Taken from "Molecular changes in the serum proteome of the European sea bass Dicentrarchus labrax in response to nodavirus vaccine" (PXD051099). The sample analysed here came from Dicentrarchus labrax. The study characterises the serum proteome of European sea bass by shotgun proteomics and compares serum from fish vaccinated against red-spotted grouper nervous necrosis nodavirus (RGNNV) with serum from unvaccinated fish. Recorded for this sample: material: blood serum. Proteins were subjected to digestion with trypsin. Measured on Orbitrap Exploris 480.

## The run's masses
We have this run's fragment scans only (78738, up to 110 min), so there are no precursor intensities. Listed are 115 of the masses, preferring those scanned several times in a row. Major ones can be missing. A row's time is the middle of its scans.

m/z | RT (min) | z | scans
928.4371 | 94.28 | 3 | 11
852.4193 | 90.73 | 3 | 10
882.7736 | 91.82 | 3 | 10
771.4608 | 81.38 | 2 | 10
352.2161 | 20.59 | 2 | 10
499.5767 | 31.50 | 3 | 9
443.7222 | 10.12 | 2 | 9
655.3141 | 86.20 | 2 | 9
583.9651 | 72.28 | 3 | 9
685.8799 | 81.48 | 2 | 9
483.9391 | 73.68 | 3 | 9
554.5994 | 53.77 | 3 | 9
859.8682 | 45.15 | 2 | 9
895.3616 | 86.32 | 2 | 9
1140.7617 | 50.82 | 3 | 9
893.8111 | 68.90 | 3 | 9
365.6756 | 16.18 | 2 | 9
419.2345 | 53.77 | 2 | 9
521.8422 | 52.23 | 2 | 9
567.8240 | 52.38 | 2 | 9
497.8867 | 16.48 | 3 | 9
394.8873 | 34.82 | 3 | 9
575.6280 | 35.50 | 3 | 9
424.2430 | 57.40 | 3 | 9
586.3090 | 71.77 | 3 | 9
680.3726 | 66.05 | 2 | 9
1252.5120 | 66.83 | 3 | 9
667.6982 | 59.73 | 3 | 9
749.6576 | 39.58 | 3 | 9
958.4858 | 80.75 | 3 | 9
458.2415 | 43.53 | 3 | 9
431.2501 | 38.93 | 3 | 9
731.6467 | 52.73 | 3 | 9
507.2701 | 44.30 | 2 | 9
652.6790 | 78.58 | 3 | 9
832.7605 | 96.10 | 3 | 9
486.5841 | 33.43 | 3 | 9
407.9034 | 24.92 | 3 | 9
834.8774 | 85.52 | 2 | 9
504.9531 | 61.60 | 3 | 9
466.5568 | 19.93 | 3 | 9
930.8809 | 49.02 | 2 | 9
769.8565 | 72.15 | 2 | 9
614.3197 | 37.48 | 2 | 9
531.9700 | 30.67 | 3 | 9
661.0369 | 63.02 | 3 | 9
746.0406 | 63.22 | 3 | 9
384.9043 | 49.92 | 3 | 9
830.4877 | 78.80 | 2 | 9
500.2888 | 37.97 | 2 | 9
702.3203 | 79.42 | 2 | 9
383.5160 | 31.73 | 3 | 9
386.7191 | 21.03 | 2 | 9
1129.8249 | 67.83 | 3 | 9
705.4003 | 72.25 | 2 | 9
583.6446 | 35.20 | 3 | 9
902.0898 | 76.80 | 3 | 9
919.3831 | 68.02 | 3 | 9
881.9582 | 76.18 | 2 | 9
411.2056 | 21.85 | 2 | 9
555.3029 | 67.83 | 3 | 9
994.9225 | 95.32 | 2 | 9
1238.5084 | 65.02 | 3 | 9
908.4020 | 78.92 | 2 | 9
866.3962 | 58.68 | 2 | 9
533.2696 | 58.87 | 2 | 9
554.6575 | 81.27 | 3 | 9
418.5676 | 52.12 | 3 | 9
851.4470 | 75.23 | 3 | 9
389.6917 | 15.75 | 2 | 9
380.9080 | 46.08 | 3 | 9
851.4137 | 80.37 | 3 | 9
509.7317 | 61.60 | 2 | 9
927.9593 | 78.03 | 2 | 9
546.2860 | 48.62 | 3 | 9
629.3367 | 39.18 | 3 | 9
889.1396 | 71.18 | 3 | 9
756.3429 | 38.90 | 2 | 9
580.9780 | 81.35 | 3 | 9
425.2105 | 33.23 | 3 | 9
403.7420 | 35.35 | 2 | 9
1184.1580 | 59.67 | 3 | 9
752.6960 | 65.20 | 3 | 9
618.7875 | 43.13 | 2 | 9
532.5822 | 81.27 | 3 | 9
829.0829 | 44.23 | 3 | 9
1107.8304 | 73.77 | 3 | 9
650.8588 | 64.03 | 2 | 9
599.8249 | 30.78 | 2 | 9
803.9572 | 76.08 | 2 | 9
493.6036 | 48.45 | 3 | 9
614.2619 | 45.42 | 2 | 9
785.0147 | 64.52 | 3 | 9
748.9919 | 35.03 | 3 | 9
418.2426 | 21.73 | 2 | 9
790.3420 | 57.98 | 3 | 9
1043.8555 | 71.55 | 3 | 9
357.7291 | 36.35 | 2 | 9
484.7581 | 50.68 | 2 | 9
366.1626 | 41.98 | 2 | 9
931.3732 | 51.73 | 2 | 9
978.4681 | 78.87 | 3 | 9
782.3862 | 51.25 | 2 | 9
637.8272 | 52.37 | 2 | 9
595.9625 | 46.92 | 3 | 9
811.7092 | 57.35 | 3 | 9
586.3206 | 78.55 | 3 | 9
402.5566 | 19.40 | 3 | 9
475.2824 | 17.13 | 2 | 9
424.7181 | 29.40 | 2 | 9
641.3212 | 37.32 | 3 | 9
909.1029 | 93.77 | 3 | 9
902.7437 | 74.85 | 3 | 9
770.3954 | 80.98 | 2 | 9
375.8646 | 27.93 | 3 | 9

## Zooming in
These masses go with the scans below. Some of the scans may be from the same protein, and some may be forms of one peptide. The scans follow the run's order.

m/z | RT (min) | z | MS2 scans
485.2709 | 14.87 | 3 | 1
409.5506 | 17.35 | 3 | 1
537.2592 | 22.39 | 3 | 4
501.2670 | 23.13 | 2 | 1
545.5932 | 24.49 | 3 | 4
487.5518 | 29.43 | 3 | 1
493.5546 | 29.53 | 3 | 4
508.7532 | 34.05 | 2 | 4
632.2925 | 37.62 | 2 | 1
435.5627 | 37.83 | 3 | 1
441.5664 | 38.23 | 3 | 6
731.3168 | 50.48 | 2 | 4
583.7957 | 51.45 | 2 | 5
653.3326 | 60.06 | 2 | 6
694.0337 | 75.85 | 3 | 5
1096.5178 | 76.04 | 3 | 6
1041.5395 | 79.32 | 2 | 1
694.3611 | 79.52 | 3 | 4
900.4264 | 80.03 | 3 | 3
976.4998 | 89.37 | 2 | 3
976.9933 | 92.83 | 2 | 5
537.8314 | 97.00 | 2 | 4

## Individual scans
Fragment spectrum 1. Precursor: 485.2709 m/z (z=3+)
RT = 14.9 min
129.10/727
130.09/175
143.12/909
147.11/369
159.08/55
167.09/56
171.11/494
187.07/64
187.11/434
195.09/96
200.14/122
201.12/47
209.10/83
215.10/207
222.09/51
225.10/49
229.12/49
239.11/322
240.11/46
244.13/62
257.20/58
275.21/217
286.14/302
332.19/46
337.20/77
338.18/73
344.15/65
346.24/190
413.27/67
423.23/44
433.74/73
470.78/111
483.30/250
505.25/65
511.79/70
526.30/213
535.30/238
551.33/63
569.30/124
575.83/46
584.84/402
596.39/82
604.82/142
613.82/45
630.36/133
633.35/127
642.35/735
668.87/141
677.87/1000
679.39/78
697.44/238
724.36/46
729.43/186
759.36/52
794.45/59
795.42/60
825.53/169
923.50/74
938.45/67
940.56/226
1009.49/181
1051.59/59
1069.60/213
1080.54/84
Possible peptides:
#1 VADVEDKTIHAKK	99%
What each peak is: 129.10 [y1-H2O], 130.09 [y1-NH3], 143.12 [a2], 147.11 [y1], 171.11 [b2], 187.11 [int. DV-CO], 200.14 [int. AK], 201.12 [int. VE-CO], 209.10 [int. HA], 215.10 [int. DV], 229.12 [int. VE], 244.13 [int. DK], 257.20 [y2-H2O], 275.21 [y2], 286.14 [b3], 337.20 [int. HAK], 344.15 [int. DVE], 346.24 [y3], 413.27 [y7++], 423.23 [int. TIHA], 470.78 [y8++], 483.30 [y4], 526.30 [y9-H2O++], 535.30 [y9++], 575.83 [y10-H2O++], 584.84 [y10++], 596.39 [y5], 633.35 [y11-H2O++], 642.35 [y11++], 668.87 [y12-H2O++], 677.87 [y12++], 697.44 [y6], 825.53 [y7], 940.56 [y8], 1051.59 [y9-H2O], 1069.60 [y9]
Another precursor seems to contribute: THVGQINAK/2 at m/z 484.27, with 239.11 [b2], 332.19 [y3], 338.18 [b3], 630.36 [y6], 729.43 [y7]

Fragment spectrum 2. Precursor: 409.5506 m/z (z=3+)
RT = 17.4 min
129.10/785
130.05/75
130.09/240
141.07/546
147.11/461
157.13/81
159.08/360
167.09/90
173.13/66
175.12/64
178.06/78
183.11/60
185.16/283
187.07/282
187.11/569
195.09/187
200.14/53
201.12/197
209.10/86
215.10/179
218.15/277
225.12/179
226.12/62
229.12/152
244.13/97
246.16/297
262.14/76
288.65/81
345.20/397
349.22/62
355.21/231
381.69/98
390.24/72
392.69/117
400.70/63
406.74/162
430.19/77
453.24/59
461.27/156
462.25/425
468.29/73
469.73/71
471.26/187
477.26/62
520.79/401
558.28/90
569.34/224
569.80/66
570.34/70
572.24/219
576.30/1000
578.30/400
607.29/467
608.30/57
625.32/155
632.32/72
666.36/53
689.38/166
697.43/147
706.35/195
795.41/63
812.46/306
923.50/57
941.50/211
Possible peptides:
#1 ADVEDKTIHAK	99%
What each peak is: 129.10 [y1-H2O], 130.09 [y1-NH3], 147.11 [y1], 159.08 [a2], 187.07 [b2], 200.14 [y2-H2O], 201.12 [y2-NH3], 218.15 [y2], 349.22 [y6++], 355.21 [y3], 406.74 [y7++], 462.25 [y8-H2O++], 468.29 [y4], 471.26 [y8++], 520.79 [y9++], 569.34 [y5], 569.80 [y10-NH3++], 578.30 [y10++], 697.43 [y6], 812.46 [y7], 923.50 [y8-H2O], 941.50 [y8]

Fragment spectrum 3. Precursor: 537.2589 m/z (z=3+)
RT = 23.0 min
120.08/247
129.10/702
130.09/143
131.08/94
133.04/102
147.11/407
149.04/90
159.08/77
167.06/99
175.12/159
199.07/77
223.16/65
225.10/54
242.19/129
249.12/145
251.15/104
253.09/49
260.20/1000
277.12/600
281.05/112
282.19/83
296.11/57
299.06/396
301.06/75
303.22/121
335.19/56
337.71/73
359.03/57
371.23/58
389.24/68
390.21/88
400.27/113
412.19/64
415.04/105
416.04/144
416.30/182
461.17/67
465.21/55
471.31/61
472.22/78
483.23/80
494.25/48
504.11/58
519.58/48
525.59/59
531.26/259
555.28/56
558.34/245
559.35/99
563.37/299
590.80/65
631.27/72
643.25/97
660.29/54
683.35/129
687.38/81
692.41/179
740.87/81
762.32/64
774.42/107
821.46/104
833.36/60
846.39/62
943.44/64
Possible peptides:
#1 C[+57.0215]YHIGMASESAPRK with an M+3 precursor	99%
What each peak is: 129.10 [y1-H2O], 130.09 [y1-NH3], 133.04 [a1], 147.11 [y1], 296.11 [a2], 303.22 [y2], 335.19 [y6-H2O++], 400.27 [y3], 461.17 [b3], 471.31 [y4], 558.34 [y5], 631.27 [b5], 687.38 [y6], 762.32 [b6], 774.42 [y7], 833.36 [b7]

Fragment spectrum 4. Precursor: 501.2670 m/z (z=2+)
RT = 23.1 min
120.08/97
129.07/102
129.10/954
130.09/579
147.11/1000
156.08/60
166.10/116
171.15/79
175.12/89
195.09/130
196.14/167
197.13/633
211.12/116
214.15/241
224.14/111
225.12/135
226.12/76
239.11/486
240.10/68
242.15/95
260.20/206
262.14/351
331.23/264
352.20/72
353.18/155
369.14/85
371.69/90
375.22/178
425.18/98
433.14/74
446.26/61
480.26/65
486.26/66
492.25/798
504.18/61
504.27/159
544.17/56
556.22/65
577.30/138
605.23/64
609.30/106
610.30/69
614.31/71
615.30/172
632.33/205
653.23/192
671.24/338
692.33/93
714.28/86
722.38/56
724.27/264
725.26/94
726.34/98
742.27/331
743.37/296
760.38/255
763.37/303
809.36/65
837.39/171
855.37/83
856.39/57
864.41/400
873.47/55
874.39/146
Possible peptides:
#1 QLQQELDK	99%
What each peak is: 129.10 [y1-H2O], 130.09 [y1-NH3], 147.11 [y1], 214.15 [a2], 224.14 [b2-H2O], 225.12 [b2-NH3], 242.15 [b2], 262.14 [y2], 352.20 [b3-H2O], 353.18 [b3-NH3], 371.69 [y6-H2O++], 375.22 [y3], 480.26 [b4-H2O], 486.26 [y4-H2O], 504.27 [y4], 609.30 [b5-H2O], 614.31 [y5-H2O], 615.30 [y5-NH3], 632.33 [y5], 722.38 [b6-H2O], 760.38 [y6], 873.47 [y7]
Another precursor seems to contribute: HTADMDALK/2 at m/z 501.24, with 239.11 [b2], 260.20 [y2], 331.23 [y3], 425.18 [b4], 446.26 [y4], 556.22 [b5], 577.30 [y5], 671.24 [b6], 692.33 [y6], 763.37 [y7], 855.37 [b8], 864.41 [y8]

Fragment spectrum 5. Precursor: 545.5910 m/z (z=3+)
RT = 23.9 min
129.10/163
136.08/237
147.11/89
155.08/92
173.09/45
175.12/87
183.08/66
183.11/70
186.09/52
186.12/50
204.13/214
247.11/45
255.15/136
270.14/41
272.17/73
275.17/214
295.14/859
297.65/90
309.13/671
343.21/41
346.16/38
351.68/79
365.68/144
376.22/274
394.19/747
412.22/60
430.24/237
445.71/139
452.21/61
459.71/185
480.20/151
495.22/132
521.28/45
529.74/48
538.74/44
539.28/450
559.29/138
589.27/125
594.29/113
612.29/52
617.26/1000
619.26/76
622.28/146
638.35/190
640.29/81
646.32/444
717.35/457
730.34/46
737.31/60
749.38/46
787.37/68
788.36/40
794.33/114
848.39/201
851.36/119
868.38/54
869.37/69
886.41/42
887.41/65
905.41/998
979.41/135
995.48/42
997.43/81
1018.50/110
Possible peptides:
#1 RC[+57.0215]YHIGMASESAPR	99%
What each peak is: 136.08 [immonium Y], 175.12 [y1], 255.15 [y2-NH3], 272.17 [y2], 309.13 [b4++], 343.21 [y3], 365.68 [b5++], 394.19 [b6++], 430.24 [y4], 452.21 [a3], 459.71 [b7++], 480.20 [b3], 495.22 [b8++], 529.74 [b9-H2O++], 538.74 [b9++], 559.29 [y5], 589.27 [a4], 617.26 [b4], 646.32 [y6], 717.35 [y7], 730.34 [b5], 787.37 [b6], 848.39 [y8], 887.41 [y9-H2O], 905.41 [y9], 1018.50 [y10]

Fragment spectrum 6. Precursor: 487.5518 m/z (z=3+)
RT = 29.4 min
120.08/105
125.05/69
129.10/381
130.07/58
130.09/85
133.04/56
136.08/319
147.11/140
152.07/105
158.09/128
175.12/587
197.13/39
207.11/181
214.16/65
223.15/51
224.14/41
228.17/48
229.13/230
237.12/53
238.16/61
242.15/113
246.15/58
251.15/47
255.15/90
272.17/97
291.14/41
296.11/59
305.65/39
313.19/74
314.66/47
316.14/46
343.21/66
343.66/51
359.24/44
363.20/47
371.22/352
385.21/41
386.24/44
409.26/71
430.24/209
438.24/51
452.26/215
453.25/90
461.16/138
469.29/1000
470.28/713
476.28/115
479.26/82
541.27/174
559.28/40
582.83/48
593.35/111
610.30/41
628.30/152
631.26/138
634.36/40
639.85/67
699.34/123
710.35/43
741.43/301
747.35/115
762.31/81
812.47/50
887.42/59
Relative to scan 5, this peptide measures about 174.12 Da lighter. Recurring here: scan 5's y1, y2, y3, y4 and y5.
Possible peptides:
#1 C[+57.0215]YHIGMAS[-18.0106]ESAPR	70%
#2 C[+57.0215]YHIGMASE[-18.0106]SAPR	15%
These differ only in where the modification sits.
What each peak is for the first candidate: 133.04 [a1], 136.08 [immonium Y], 158.09 [y1-NH3], 175.12 [y1], 207.11 [y4-NH3++], 255.15 [y2-NH3], 272.17 [y2], 296.11 [a2], 305.65 [y6-H2O++], 314.66 [y6++], 316.14 [b5++], 343.21 [y3], 430.24 [y4], 461.16 [b3], 541.27 [y5-H2O], 559.28 [y5], 628.30 [y6], 631.26 [b5], 699.34 [y7], 762.31 [b6]

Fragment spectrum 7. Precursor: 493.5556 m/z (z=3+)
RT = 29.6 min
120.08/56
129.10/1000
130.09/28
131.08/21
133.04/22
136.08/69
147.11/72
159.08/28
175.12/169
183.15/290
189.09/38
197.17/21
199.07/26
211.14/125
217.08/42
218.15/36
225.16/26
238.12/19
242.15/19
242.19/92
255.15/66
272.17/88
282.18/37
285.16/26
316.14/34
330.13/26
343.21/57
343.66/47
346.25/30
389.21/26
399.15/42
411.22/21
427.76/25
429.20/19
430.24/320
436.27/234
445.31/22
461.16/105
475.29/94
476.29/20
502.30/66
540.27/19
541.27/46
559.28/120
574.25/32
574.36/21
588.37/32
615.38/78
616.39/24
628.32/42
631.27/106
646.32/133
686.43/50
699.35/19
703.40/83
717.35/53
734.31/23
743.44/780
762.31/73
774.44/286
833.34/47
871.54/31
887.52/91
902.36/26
Compared with scan 5, this peptide measures about 156.11 Da lighter. Recurring here: that scan's y1, y2, y3, y4, y5, y6 and y7. Moved by the same mass, divided by the ion's charge: that scan's b4 to 461.16 (b3 here), b5 to 574.25 (b4 here), b6 to 631.27 (b5 here), b6++ to 316.14 (b5++ here).
Possible peptides:
#1 C[+57.0215]YHIGMASESAPR	99%
What each peak is: 133.04 [a1], 136.08 [immonium Y], 175.12 [y1], 255.15 [y2-NH3], 272.17 [y2], 316.14 [b5++], 343.21 [y3], 430.24 [y4], 461.16 [b3], 541.27 [y5-H2O], 559.28 [y5], 574.25 [b4], 631.27 [b5], 646.32 [y6], 699.35 [y7-H2O], 717.35 [y7], 734.31 [a6], 762.31 [b6], 833.34 [b7], 902.36 [b8-H2O]
Another precursor seems to contribute: LKGALLVDR/2 at m/z 492.81, with 242.19 [b2], 389.21 [y3], 502.30 [y4], 615.38 [y5], 743.44 [y7], 871.54 [y8]

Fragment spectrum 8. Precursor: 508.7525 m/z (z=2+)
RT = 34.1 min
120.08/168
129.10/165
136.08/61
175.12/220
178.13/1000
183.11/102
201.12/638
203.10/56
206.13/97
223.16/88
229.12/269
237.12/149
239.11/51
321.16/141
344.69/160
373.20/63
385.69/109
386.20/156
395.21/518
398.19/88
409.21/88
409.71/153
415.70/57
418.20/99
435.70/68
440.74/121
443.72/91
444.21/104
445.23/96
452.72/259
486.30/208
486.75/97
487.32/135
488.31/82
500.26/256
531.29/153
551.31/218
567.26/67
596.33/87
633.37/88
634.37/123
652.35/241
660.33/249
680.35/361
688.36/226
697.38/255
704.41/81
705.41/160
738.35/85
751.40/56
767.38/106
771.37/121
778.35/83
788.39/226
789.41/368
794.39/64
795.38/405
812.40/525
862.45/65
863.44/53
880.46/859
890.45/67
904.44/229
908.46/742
Possible peptides:
#1 DLQELQDR	85%
#2 none of these	15%
What each peak is: 175.12 [y1], 201.12 [a2], 229.12 [b2], 385.69 [y6-H2O++], 418.20 [y3], 531.29 [y4], 660.33 [y5], 771.37 [y6-NH3], 788.39 [y6]

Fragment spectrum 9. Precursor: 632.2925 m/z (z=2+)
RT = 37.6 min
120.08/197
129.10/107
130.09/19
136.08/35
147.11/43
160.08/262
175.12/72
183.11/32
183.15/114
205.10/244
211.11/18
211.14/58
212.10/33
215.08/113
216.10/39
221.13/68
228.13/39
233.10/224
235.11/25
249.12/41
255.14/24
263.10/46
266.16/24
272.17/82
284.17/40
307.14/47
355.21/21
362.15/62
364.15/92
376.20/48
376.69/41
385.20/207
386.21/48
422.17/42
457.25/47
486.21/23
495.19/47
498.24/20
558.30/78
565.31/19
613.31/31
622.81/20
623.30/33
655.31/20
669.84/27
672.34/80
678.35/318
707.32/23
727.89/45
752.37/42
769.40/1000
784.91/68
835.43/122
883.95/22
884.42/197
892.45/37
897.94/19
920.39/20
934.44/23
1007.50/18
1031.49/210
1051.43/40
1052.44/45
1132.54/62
Possible peptides:
#1 MTFDPNTANPR	99%
What each peak is: 120.08 [immonium F], 175.12 [y1], 205.10 [a2], 212.10 [int. PN], 215.08 [b2-H2O], 216.10 [int. NT], 221.13 [int. TF-CO], 233.10 [b2], 235.11 [int. FD-CO], 249.12 [int. TF], 255.14 [y2-NH3], 263.10 [int. FD], 272.17 [y2], 362.15 [b3-H2O], 364.15 [int. TFD], 376.20 [y7-H2O++], 376.69 [y7-NH3++], 385.20 [y7++], 386.21 [y3], 457.25 [y4], 495.19 [b4], 558.30 [y5], 655.31 [y6-NH3], 672.34 [y6], 752.37 [y7-NH3], 769.40 [y7], 884.42 [y8], 1031.49 [y9], 1132.54 [y10]

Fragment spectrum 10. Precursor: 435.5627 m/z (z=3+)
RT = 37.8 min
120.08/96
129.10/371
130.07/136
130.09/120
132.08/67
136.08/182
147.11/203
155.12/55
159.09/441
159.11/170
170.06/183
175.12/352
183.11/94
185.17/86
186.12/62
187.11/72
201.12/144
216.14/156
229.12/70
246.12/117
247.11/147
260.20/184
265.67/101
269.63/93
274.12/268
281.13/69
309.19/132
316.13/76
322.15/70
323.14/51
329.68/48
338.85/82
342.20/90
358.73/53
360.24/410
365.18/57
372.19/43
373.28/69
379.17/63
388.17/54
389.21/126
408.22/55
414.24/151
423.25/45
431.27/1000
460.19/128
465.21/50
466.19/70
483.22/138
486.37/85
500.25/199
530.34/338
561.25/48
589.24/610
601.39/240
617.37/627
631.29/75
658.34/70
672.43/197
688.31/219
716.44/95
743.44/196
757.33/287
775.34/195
Possible peptides:
#1 QYWE[-18.0106]VSVAGKR	80%
#2 none of these	20%
What each peak is: 136.08 [immonium Y], 159.09 [immonium W], 159.11 [int. VS-CO], 175.12 [y1], 186.12 [int. GK], 187.11 [int. VS], 216.14 [y4++], 265.67 [y5++], 274.12 [b2-H2O], 309.19 [y6++], 358.73 [y7++], 360.24 [y3], 414.24 [y8++], 431.27 [y4], 460.19 [b3-H2O], 530.34 [y5], 561.25 [a4], 589.24 [b4], 617.37 [y6], 688.31 [b5], 716.44 [y7], 757.33 [b6-H2O], 775.34 [b6]

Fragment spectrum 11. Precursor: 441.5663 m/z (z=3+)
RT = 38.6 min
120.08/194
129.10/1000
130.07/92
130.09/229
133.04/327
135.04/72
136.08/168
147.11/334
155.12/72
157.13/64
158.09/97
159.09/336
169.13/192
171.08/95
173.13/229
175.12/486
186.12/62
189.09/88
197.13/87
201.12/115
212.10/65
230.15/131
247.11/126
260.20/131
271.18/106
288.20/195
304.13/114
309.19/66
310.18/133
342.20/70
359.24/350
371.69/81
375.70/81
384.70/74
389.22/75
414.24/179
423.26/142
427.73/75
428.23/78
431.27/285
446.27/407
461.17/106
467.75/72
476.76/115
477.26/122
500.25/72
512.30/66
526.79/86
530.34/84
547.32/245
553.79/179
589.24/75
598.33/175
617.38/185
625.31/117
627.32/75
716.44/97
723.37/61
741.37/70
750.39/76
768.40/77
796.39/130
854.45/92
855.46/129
Possible peptides:
#1 QYWEVSVAGKR	99%
What each peak is: 136.08 [immonium Y], 158.09 [y1-NH3], 159.09 [immonium W], 175.12 [y1], 309.19 [y6++], 414.24 [y8-H2O++], 431.27 [y4], 530.34 [y5], 589.24 [b4-H2O], 617.38 [y6], 716.44 [y7]

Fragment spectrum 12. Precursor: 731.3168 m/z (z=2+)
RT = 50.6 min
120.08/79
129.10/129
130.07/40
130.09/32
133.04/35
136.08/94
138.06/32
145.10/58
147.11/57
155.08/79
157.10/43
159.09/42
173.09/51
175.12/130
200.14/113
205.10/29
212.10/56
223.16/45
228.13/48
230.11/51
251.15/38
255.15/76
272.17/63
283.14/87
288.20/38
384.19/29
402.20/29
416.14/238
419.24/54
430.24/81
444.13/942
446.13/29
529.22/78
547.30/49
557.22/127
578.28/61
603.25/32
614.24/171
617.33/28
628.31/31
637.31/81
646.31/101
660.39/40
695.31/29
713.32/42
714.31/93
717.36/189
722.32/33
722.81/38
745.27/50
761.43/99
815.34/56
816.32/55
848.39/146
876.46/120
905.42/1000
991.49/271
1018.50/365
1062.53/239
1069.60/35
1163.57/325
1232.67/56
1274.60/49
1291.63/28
Compared with scan 7, the neutral mass is about 17.03 Da lighter. The peaks in common include scan 7's y1, y2, y4, y6 and y7. Moved by the same mass: that scan's b3 to 444.13, b4 to 557.22, b5 to 614.24, b6 to 745.27, b7 to 816.32.
Possible peptides:
#1 C[+39.9949]YHIGMASESAPR	75%
#2 none of these	25%
What each peak is: 136.08 [immonium Y], 175.12 [y1], 223.16 [int. HI-CO], 251.15 [int. HI], 255.15 [y2-NH3], 272.17 [y2], 416.14 [a3], 430.24 [y4], 444.13 [b3], 529.22 [a4], 557.22 [b4], 578.28 [y11++], 614.24 [b5], 628.31 [y6-H2O], 646.31 [y6], 717.36 [y7], 745.27 [b6], 816.32 [b7], 848.39 [y8], 905.42 [y9], 1018.50 [y10]

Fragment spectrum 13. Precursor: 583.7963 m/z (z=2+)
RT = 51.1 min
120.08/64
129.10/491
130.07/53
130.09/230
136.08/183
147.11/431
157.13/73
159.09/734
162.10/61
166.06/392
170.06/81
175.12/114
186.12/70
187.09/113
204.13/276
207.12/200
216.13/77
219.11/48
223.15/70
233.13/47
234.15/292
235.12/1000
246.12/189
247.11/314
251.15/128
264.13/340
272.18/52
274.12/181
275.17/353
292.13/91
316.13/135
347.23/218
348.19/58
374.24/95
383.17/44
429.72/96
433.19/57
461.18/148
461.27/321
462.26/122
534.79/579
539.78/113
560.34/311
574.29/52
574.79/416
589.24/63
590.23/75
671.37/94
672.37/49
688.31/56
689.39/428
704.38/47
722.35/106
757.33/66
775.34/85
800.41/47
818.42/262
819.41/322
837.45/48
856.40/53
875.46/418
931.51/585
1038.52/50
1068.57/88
Against scan 11, this peptide measures about 156.10 Da lighter. Moved by the same mass: scan 11's y4 to 275.17 (y3 here), y5 to 374.24 (y4 here), y6 to 461.27 (y5 here), y7 to 560.34 (y6 here).
Possible peptides:
#1 QYWEVSVAGK	99%
What each peak is: 129.10 [y1-H2O], 130.09 [y1-NH3], 136.08 [immonium Y], 147.11 [y1], 159.09 [immonium W], 186.12 [y2-H2O], 204.13 [y2], 264.13 [a2], 274.12 [b2-H2O], 275.17 [y3], 292.13 [b2], 316.13 [int. WE], 374.24 [y4], 429.72 [y8-NH3++], 461.18 [b3-NH3], 461.27 [y5], 560.34 [y6], 574.79 [parent-H2O++], 589.24 [b4-H2O], 590.23 [b4-NH3], 671.37 [y7-H2O], 688.31 [b5-H2O], 689.39 [y7], 775.34 [b6-H2O], 875.46 [y8], 1038.52 [y9]

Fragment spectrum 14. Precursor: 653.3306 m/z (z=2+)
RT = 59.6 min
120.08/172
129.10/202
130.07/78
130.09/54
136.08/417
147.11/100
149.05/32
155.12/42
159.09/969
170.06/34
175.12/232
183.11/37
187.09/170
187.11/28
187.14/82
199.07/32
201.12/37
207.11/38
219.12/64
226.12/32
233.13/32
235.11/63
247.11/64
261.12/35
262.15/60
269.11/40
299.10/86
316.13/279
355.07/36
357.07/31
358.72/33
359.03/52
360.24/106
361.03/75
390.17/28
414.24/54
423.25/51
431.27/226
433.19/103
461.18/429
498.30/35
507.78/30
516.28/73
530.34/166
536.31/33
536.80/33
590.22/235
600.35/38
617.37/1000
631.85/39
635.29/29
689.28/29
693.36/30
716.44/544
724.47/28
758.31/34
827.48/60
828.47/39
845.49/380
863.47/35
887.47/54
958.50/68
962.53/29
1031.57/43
Compared with scan 11, this peptide measures about 17.03 Da lighter. Shared peaks include scan 11's y1, y4, y5, y6 and y7.
Possible peptides:
#1 [-17.0265]-QYWEVSVAGKR	99%
What each peak is: 136.08 [immonium Y], 159.09 [immonium W], 175.12 [y1], 187.11 [int. VS], 247.11 [a2], 316.13 [int. WE], 358.72 [y7++], 360.24 [y3], 414.24 [y4-NH3], 423.25 [y8++], 431.27 [y4], 433.19 [a3], 461.18 [b3], 507.78 [y9-NH3++], 516.28 [y9++], 530.34 [y5], 590.22 [b4], 600.35 [y6-NH3], 617.37 [y6], 716.44 [y7], 758.31 [b6-H2O], 827.48 [y8-H2O], 845.49 [y8], 1031.57 [y9]

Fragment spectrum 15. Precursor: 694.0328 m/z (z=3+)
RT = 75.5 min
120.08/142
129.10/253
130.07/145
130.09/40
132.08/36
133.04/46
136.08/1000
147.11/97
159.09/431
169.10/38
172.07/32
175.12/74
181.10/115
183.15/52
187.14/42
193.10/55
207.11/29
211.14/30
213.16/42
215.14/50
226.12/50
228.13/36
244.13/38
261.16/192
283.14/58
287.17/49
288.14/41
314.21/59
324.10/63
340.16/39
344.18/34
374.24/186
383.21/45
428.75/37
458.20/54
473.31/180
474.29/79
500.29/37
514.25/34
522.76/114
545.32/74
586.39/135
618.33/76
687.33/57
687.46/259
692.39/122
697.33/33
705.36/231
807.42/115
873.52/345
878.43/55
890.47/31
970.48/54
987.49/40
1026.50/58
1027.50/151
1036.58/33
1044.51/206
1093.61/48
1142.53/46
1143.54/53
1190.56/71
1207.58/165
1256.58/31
Possible peptides:
#1 KGTPSFSPANGYWTIVLNK	99%
What each peak is: 120.08 [immonium F], 129.10 [y1-H2O], 130.09 [y1-NH3], 136.08 [immonium Y], 147.11 [y1], 159.09 [immonium W], 169.10 [b2-NH3], 172.07 [int. NG], 187.14 [int. TI-CO], 213.16 [int. IV], 215.14 [int. TI], 228.13 [int. LN], 244.13 [y2-NH3], 261.16 [y2], 283.14 [int. PAN], 287.17 [b3], 288.14 [int. WT], 314.21 [int. TIV], 340.16 [int. PANG], 344.18 [b7-H2O++], 374.24 [y3], 428.75 [y7-NH3++], 473.31 [y4], 500.29 [int. WTIV], 514.25 [b11-NH3++], 522.76 [b11++], 586.39 [y5], 618.33 [b6], 697.33 [b13++], 705.36 [b7], 873.52 [y7], 970.48 [b10-NH3], 987.49 [b10], 1026.50 [b11-H2O], 1036.58 [y8], 1044.51 [b11], 1093.61 [y9], 1190.56 [b12-NH3], 1207.58 [b12]

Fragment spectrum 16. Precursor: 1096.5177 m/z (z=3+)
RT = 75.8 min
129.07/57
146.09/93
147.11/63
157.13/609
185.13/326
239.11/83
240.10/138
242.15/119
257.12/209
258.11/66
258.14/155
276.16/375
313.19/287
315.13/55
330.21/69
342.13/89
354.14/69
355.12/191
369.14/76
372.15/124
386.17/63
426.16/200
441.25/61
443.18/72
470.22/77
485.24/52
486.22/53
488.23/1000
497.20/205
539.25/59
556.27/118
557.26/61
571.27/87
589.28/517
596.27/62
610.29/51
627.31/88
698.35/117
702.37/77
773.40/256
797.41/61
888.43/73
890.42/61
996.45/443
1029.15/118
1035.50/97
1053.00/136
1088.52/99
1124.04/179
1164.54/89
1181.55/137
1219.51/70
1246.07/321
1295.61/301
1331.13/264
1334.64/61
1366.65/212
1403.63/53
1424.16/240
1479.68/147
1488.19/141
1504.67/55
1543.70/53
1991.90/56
Possible peptides:
#1 QLQQELDKQTTENNNLQYEYSSLQDEK with an M+1 precursor	55%
#2 none of these	45%
What each peak is: 147.11 [y1], 242.15 [b2], 258.14 [y2-H2O], 276.16 [y2], 610.29 [b5-NH3], 627.31 [b5]

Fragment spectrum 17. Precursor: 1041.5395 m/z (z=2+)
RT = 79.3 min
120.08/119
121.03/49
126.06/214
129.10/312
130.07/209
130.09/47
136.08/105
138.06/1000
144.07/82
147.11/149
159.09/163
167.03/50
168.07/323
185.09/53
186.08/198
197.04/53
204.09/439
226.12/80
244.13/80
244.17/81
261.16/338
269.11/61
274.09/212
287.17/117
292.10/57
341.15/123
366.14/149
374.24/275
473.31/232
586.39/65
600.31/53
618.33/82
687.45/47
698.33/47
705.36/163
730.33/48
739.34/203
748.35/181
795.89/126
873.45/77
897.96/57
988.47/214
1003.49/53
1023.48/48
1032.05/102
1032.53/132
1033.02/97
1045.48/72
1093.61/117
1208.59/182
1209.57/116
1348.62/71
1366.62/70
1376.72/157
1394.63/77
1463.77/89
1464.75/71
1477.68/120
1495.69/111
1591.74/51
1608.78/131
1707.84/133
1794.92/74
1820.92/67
Possible peptides:
#1 KGTPSFSPAN[+0.9840]GYWTIVLNK with an M+1 precursor	90%
What each peak is: 120.08 [immonium F], 129.10 [y1-H2O], 130.09 [y1-NH3], 136.08 [immonium Y], 147.11 [y1], 159.09 [immonium W], 185.09 [int. PS], 244.13 [y2-NH3], 261.16 [y2], 287.17 [b3], 341.15 [int. PAN[+0.9840]G], 374.24 [y3], 473.31 [y4], 586.39 [y5], 600.31 [b6-H2O], 618.33 [b6], 687.45 [y6], 705.36 [b7], 739.34 [b14-H2O++], 748.35 [b14++], 795.89 [b15-H2O++], 873.45 [b9], 897.96 [y16++], 988.47 [b10], 1032.05 [parent-H2O++], 1032.53 [parent-NH3++], 1045.48 [b11], 1093.61 [y9], 1376.72 [y12], 1394.63 [b13], 1463.77 [y13], 1477.68 [b14-H2O], 1495.69 [b14], 1591.74 [b15-NH3], 1608.78 [b15], 1707.84 [b16], 1794.92 [y16], 1820.92 [b17]

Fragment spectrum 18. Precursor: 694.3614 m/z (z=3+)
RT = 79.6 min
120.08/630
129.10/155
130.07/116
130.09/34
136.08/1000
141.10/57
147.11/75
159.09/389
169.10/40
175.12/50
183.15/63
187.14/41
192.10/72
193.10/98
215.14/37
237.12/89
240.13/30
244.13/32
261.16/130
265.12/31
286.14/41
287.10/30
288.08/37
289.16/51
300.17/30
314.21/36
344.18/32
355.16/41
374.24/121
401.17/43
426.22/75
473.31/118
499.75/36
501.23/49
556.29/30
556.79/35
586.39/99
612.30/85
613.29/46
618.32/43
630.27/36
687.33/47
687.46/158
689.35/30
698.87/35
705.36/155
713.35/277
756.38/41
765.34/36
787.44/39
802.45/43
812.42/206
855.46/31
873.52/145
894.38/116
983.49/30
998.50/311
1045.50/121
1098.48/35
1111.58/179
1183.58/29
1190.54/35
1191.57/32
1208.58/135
Relative to scan 15, this peptide measures about 0.99 Da heavier. Shared peaks include that scan's b6, b7, y1, y2, y3, y4, y5 and y7. Shifted by that mass: that scan's b11 to 1045.50.
Possible peptides:
#1 KGTPSFSPAN[+0.9840]GYWTIVLNK	95%
What each peak is: 120.08 [immonium F], 129.10 [y1-H2O], 130.09 [y1-NH3], 136.08 [immonium Y], 147.11 [y1], 159.09 [immonium W], 169.10 [b2-NH3], 187.14 [int. TI-CO], 215.14 [int. TI], 244.13 [y2-NH3], 261.16 [y2], 286.14 [int. TPS], 314.21 [int. TIV], 344.18 [b7-H2O++], 374.24 [y3], 473.31 [y4], 586.39 [y5], 618.32 [b6], 705.36 [b7], 873.52 [y7], 1045.50 [b11], 1190.54 [b12-H2O]

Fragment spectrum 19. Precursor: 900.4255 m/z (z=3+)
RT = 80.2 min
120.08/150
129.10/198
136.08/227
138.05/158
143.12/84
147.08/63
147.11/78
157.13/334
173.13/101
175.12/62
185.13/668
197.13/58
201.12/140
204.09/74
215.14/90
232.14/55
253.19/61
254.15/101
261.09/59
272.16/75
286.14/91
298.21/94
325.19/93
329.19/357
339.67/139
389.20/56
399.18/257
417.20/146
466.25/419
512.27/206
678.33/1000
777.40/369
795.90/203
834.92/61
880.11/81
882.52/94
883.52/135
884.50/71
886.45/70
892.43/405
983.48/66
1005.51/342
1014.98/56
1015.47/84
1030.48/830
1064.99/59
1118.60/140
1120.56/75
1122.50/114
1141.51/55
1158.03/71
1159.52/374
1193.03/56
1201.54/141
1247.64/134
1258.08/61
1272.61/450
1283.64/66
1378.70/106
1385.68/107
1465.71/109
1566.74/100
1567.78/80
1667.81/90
Possible peptides:
#1 IALSADNSEMTTSMEILDVPDHPGR	99%
What each peak is: 157.13 [a2], 173.13 [int. LS-CO], 175.12 [y1], 185.13 [b2], 197.13 [int. VP], 201.12 [int. LS], 232.14 [y2], 254.15 [int. ALS-H2O], 261.09 [int. EM], 272.16 [int. ALS], 298.21 [b3], 329.19 [y3], 339.67 [y6++], 389.20 [y7++], 466.25 [y4], 678.33 [y6], 777.40 [y7], 892.43 [y8], 1005.51 [y9], 1064.99 [y19++], 1118.60 [y10], 1122.50 [y20++], 1158.03 [y21++], 1193.03 [y22-NH3++], 1201.54 [y22++], 1247.64 [y11], 1258.08 [y23++], 1378.70 [y12], 1465.71 [y13], 1566.74 [y14], 1667.81 [y15]

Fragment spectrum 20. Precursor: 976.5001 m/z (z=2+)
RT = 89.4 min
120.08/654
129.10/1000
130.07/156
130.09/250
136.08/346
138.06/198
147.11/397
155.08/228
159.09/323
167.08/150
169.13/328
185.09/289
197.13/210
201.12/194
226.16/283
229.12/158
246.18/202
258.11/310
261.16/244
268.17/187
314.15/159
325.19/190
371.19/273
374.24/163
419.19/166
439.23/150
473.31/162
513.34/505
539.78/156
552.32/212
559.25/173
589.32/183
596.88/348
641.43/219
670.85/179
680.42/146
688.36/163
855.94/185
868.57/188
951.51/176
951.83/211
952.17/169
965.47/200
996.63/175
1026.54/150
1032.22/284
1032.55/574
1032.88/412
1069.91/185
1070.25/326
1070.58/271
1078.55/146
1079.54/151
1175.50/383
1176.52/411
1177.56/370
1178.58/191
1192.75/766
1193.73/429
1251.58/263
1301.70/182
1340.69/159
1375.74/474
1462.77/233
Against scan 15, this peptide measures about 128.09 Da lighter. The peaks in common include that scan's y1, y2, y3 and y4.
Possible peptides:
#1 GTPSFSPANGYWTIVLNK	90%
What each peak is: 120.08 [immonium F], 129.10 [y1-H2O], 130.09 [y1-NH3], 136.08 [immonium Y], 147.11 [y1], 159.09 [immonium W], 261.16 [y2], 374.24 [y3], 473.31 [y4], 559.25 [b6-H2O], 1375.74 [y12], 1462.77 [y13]

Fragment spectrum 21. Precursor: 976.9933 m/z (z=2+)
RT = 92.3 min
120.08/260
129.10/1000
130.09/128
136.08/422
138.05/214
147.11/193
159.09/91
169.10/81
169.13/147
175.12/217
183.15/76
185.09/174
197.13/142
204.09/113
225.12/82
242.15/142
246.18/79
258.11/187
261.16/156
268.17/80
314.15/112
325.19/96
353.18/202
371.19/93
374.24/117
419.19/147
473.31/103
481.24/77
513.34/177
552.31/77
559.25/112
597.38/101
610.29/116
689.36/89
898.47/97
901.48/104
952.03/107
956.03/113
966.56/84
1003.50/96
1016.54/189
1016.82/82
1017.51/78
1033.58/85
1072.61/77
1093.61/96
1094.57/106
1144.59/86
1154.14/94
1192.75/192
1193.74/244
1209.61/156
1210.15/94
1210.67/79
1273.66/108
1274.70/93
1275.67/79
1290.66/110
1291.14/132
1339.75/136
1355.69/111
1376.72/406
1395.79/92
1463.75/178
Compared with scan 20, this peptide measures about 0.99 Da heavier. Recurring here: that scan's y1, y2, y3 and y4. Shifted by that mass: that scan's y12 to 1376.72, y13 to 1463.75.
Possible peptides:
#1 GTPSFSPAN[+0.9840]GYWTIVLNK	85%
#2 none of these	15%
What each peak is: 120.08 [immonium F], 129.10 [y1-H2O], 130.09 [y1-NH3], 136.08 [immonium Y], 147.11 [y1], 159.09 [immonium W], 261.16 [y2], 374.24 [y3], 419.19 [int. PSFS], 473.31 [y4], 559.25 [b6-H2O], 1093.61 [y9], 1376.72 [y12], 1463.75 [y13]

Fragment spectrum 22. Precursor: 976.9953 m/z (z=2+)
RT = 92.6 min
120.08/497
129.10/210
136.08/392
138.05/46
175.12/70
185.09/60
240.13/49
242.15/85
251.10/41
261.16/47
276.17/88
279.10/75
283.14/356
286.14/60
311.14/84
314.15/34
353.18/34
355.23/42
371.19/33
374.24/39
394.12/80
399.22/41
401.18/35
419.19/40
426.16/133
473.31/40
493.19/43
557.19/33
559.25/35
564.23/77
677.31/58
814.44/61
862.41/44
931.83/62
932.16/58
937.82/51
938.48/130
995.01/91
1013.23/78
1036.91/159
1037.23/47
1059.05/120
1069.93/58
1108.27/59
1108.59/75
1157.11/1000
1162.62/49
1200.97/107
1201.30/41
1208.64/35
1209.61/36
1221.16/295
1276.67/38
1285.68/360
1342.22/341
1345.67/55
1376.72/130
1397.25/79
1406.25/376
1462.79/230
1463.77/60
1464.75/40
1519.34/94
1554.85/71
Possible peptides:
#1 GTPSFSPAN[+0.9840]GYWTIVLNK	35%
#2 none of these	65%
What each peak is: 120.08 [immonium F], 129.10 [y1-H2O], 136.08 [immonium Y], 261.16 [y2], 374.24 [y3], 473.31 [y4], 559.25 [b6-H2O], 1208.64 [y10], 1376.72 [y12], 1463.77 [y13]

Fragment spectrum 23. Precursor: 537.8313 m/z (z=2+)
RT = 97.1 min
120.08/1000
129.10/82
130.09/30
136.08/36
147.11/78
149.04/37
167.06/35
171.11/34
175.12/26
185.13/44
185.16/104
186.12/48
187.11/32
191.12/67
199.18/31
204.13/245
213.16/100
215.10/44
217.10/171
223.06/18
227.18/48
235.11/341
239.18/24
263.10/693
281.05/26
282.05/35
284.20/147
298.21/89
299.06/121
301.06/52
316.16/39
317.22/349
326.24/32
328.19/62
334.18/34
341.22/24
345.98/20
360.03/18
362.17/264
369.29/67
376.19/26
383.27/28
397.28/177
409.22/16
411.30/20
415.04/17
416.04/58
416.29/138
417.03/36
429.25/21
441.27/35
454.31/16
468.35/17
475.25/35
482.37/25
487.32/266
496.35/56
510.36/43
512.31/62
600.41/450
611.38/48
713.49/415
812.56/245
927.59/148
Possible peptides:
#1 FDVLLAVLGK	99%
What each peak is: 120.08 [immonium F], 129.10 [y1-H2O], 130.09 [y1-NH3], 147.11 [y1], 171.11 [int. AV], 185.13 [int. LA], 185.16 [int. VL-CO], 186.12 [y2-H2O], 187.11 [y2-NH3], 199.18 [int. LL-CO], 204.13 [y2], 213.16 [int. VL], 215.10 [int. DV], 227.18 [int. LL], 235.11 [a2], 263.10 [b2], 284.20 [int. LAV], 298.21 [int. LLA], 317.22 [y3], 326.24 [int. VLL], 328.19 [int. DVL], 334.18 [a3], 341.22 [int. AVLG], 362.17 [b3], 397.28 [int. VLLA], 416.29 [y4], 441.27 [int. DVLL], 475.25 [b4], 487.32 [y5], 600.41 [y6], 713.49 [y7], 812.56 [y8], 927.59 [y9]

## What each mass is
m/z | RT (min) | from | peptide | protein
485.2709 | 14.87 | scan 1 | VADVEDKTIHAKK | si:ch211-14a17.10
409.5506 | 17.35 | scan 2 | ADVEDKTIHAK | si:ch211-14a17.10
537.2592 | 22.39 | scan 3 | C[+57.0215]YHIGMASESAPRK with an M+3 precursor | si:ch211-14a17.10
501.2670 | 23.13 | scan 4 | QLQQELDK | si:ch211-14a17.10
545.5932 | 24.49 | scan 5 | RC[+57.0215]YHIGMASESAPR | si:ch211-14a17.10
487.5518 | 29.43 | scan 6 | C[+57.0215]YHIGMAS[-18.0106]ESAPR (site uncertain) | si:ch211-14a17.10
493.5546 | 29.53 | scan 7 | C[+57.0215]YHIGMASESAPR | si:ch211-14a17.10
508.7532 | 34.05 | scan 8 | DLQELQDR | si:ch211-14a17.10
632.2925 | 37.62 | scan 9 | MTFDPNTANPR | si:ch211-14a17.10
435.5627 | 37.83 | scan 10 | QYWE[-18.0106]VSVAGKR (uncertain) | si:ch211-14a17.10, if the peptide is right
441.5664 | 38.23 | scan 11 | QYWEVSVAGKR | si:ch211-14a17.10
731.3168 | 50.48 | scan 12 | C[+39.9949]YHIGMASESAPR (uncertain) | si:ch211-14a17.10, if the peptide is right
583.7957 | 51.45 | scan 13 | QYWEVSVAGK | si:ch211-14a17.10
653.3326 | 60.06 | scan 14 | [-17.0265]-QYWEVSVAGKR | si:ch211-14a17.10
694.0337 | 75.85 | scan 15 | KGTPSFSPANGYWTIVLNK | si:ch211-14a17.10
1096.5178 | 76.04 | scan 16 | QLQQELDKQTTENNNLQYEYSSLQDEK with an M+1 precursor (uncertain) | si:ch211-14a17.10, if the peptide is right
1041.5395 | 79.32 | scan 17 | KGTPSFSPAN[+0.9840]GYWTIVLNK with an M+1 precursor | si:ch211-14a17.10
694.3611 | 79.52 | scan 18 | KGTPSFSPAN[+0.9840]GYWTIVLNK | si:ch211-14a17.10
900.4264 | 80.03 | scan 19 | IALSADNSEMTTSMEILDVPDHPGR | si:ch211-14a17.10
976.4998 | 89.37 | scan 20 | GTPSFSPANGYWTIVLNK | si:ch211-14a17.10
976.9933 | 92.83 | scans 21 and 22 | GTPSFSPAN[+0.9840]GYWTIVLNK | si:ch211-14a17.10
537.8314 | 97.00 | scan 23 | FDVLLAVLGK | si:ch211-14a17.10

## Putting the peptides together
- Scans 1, 2, 3, 4, 5, 6, 7, 8, 9, 11, 13, 14, 15, 17, 18, 19, 20, 21 and 23: 14 peptides of B30.2/SPRY domain-containing protein (si:ch211-14a17.10, A0A8P4GA14). These scans cover residues 1346-1353, 1378-1444 and 1452-1494 of its 1580 residues. Scans 10, 12, 16 and 22 may belong here too.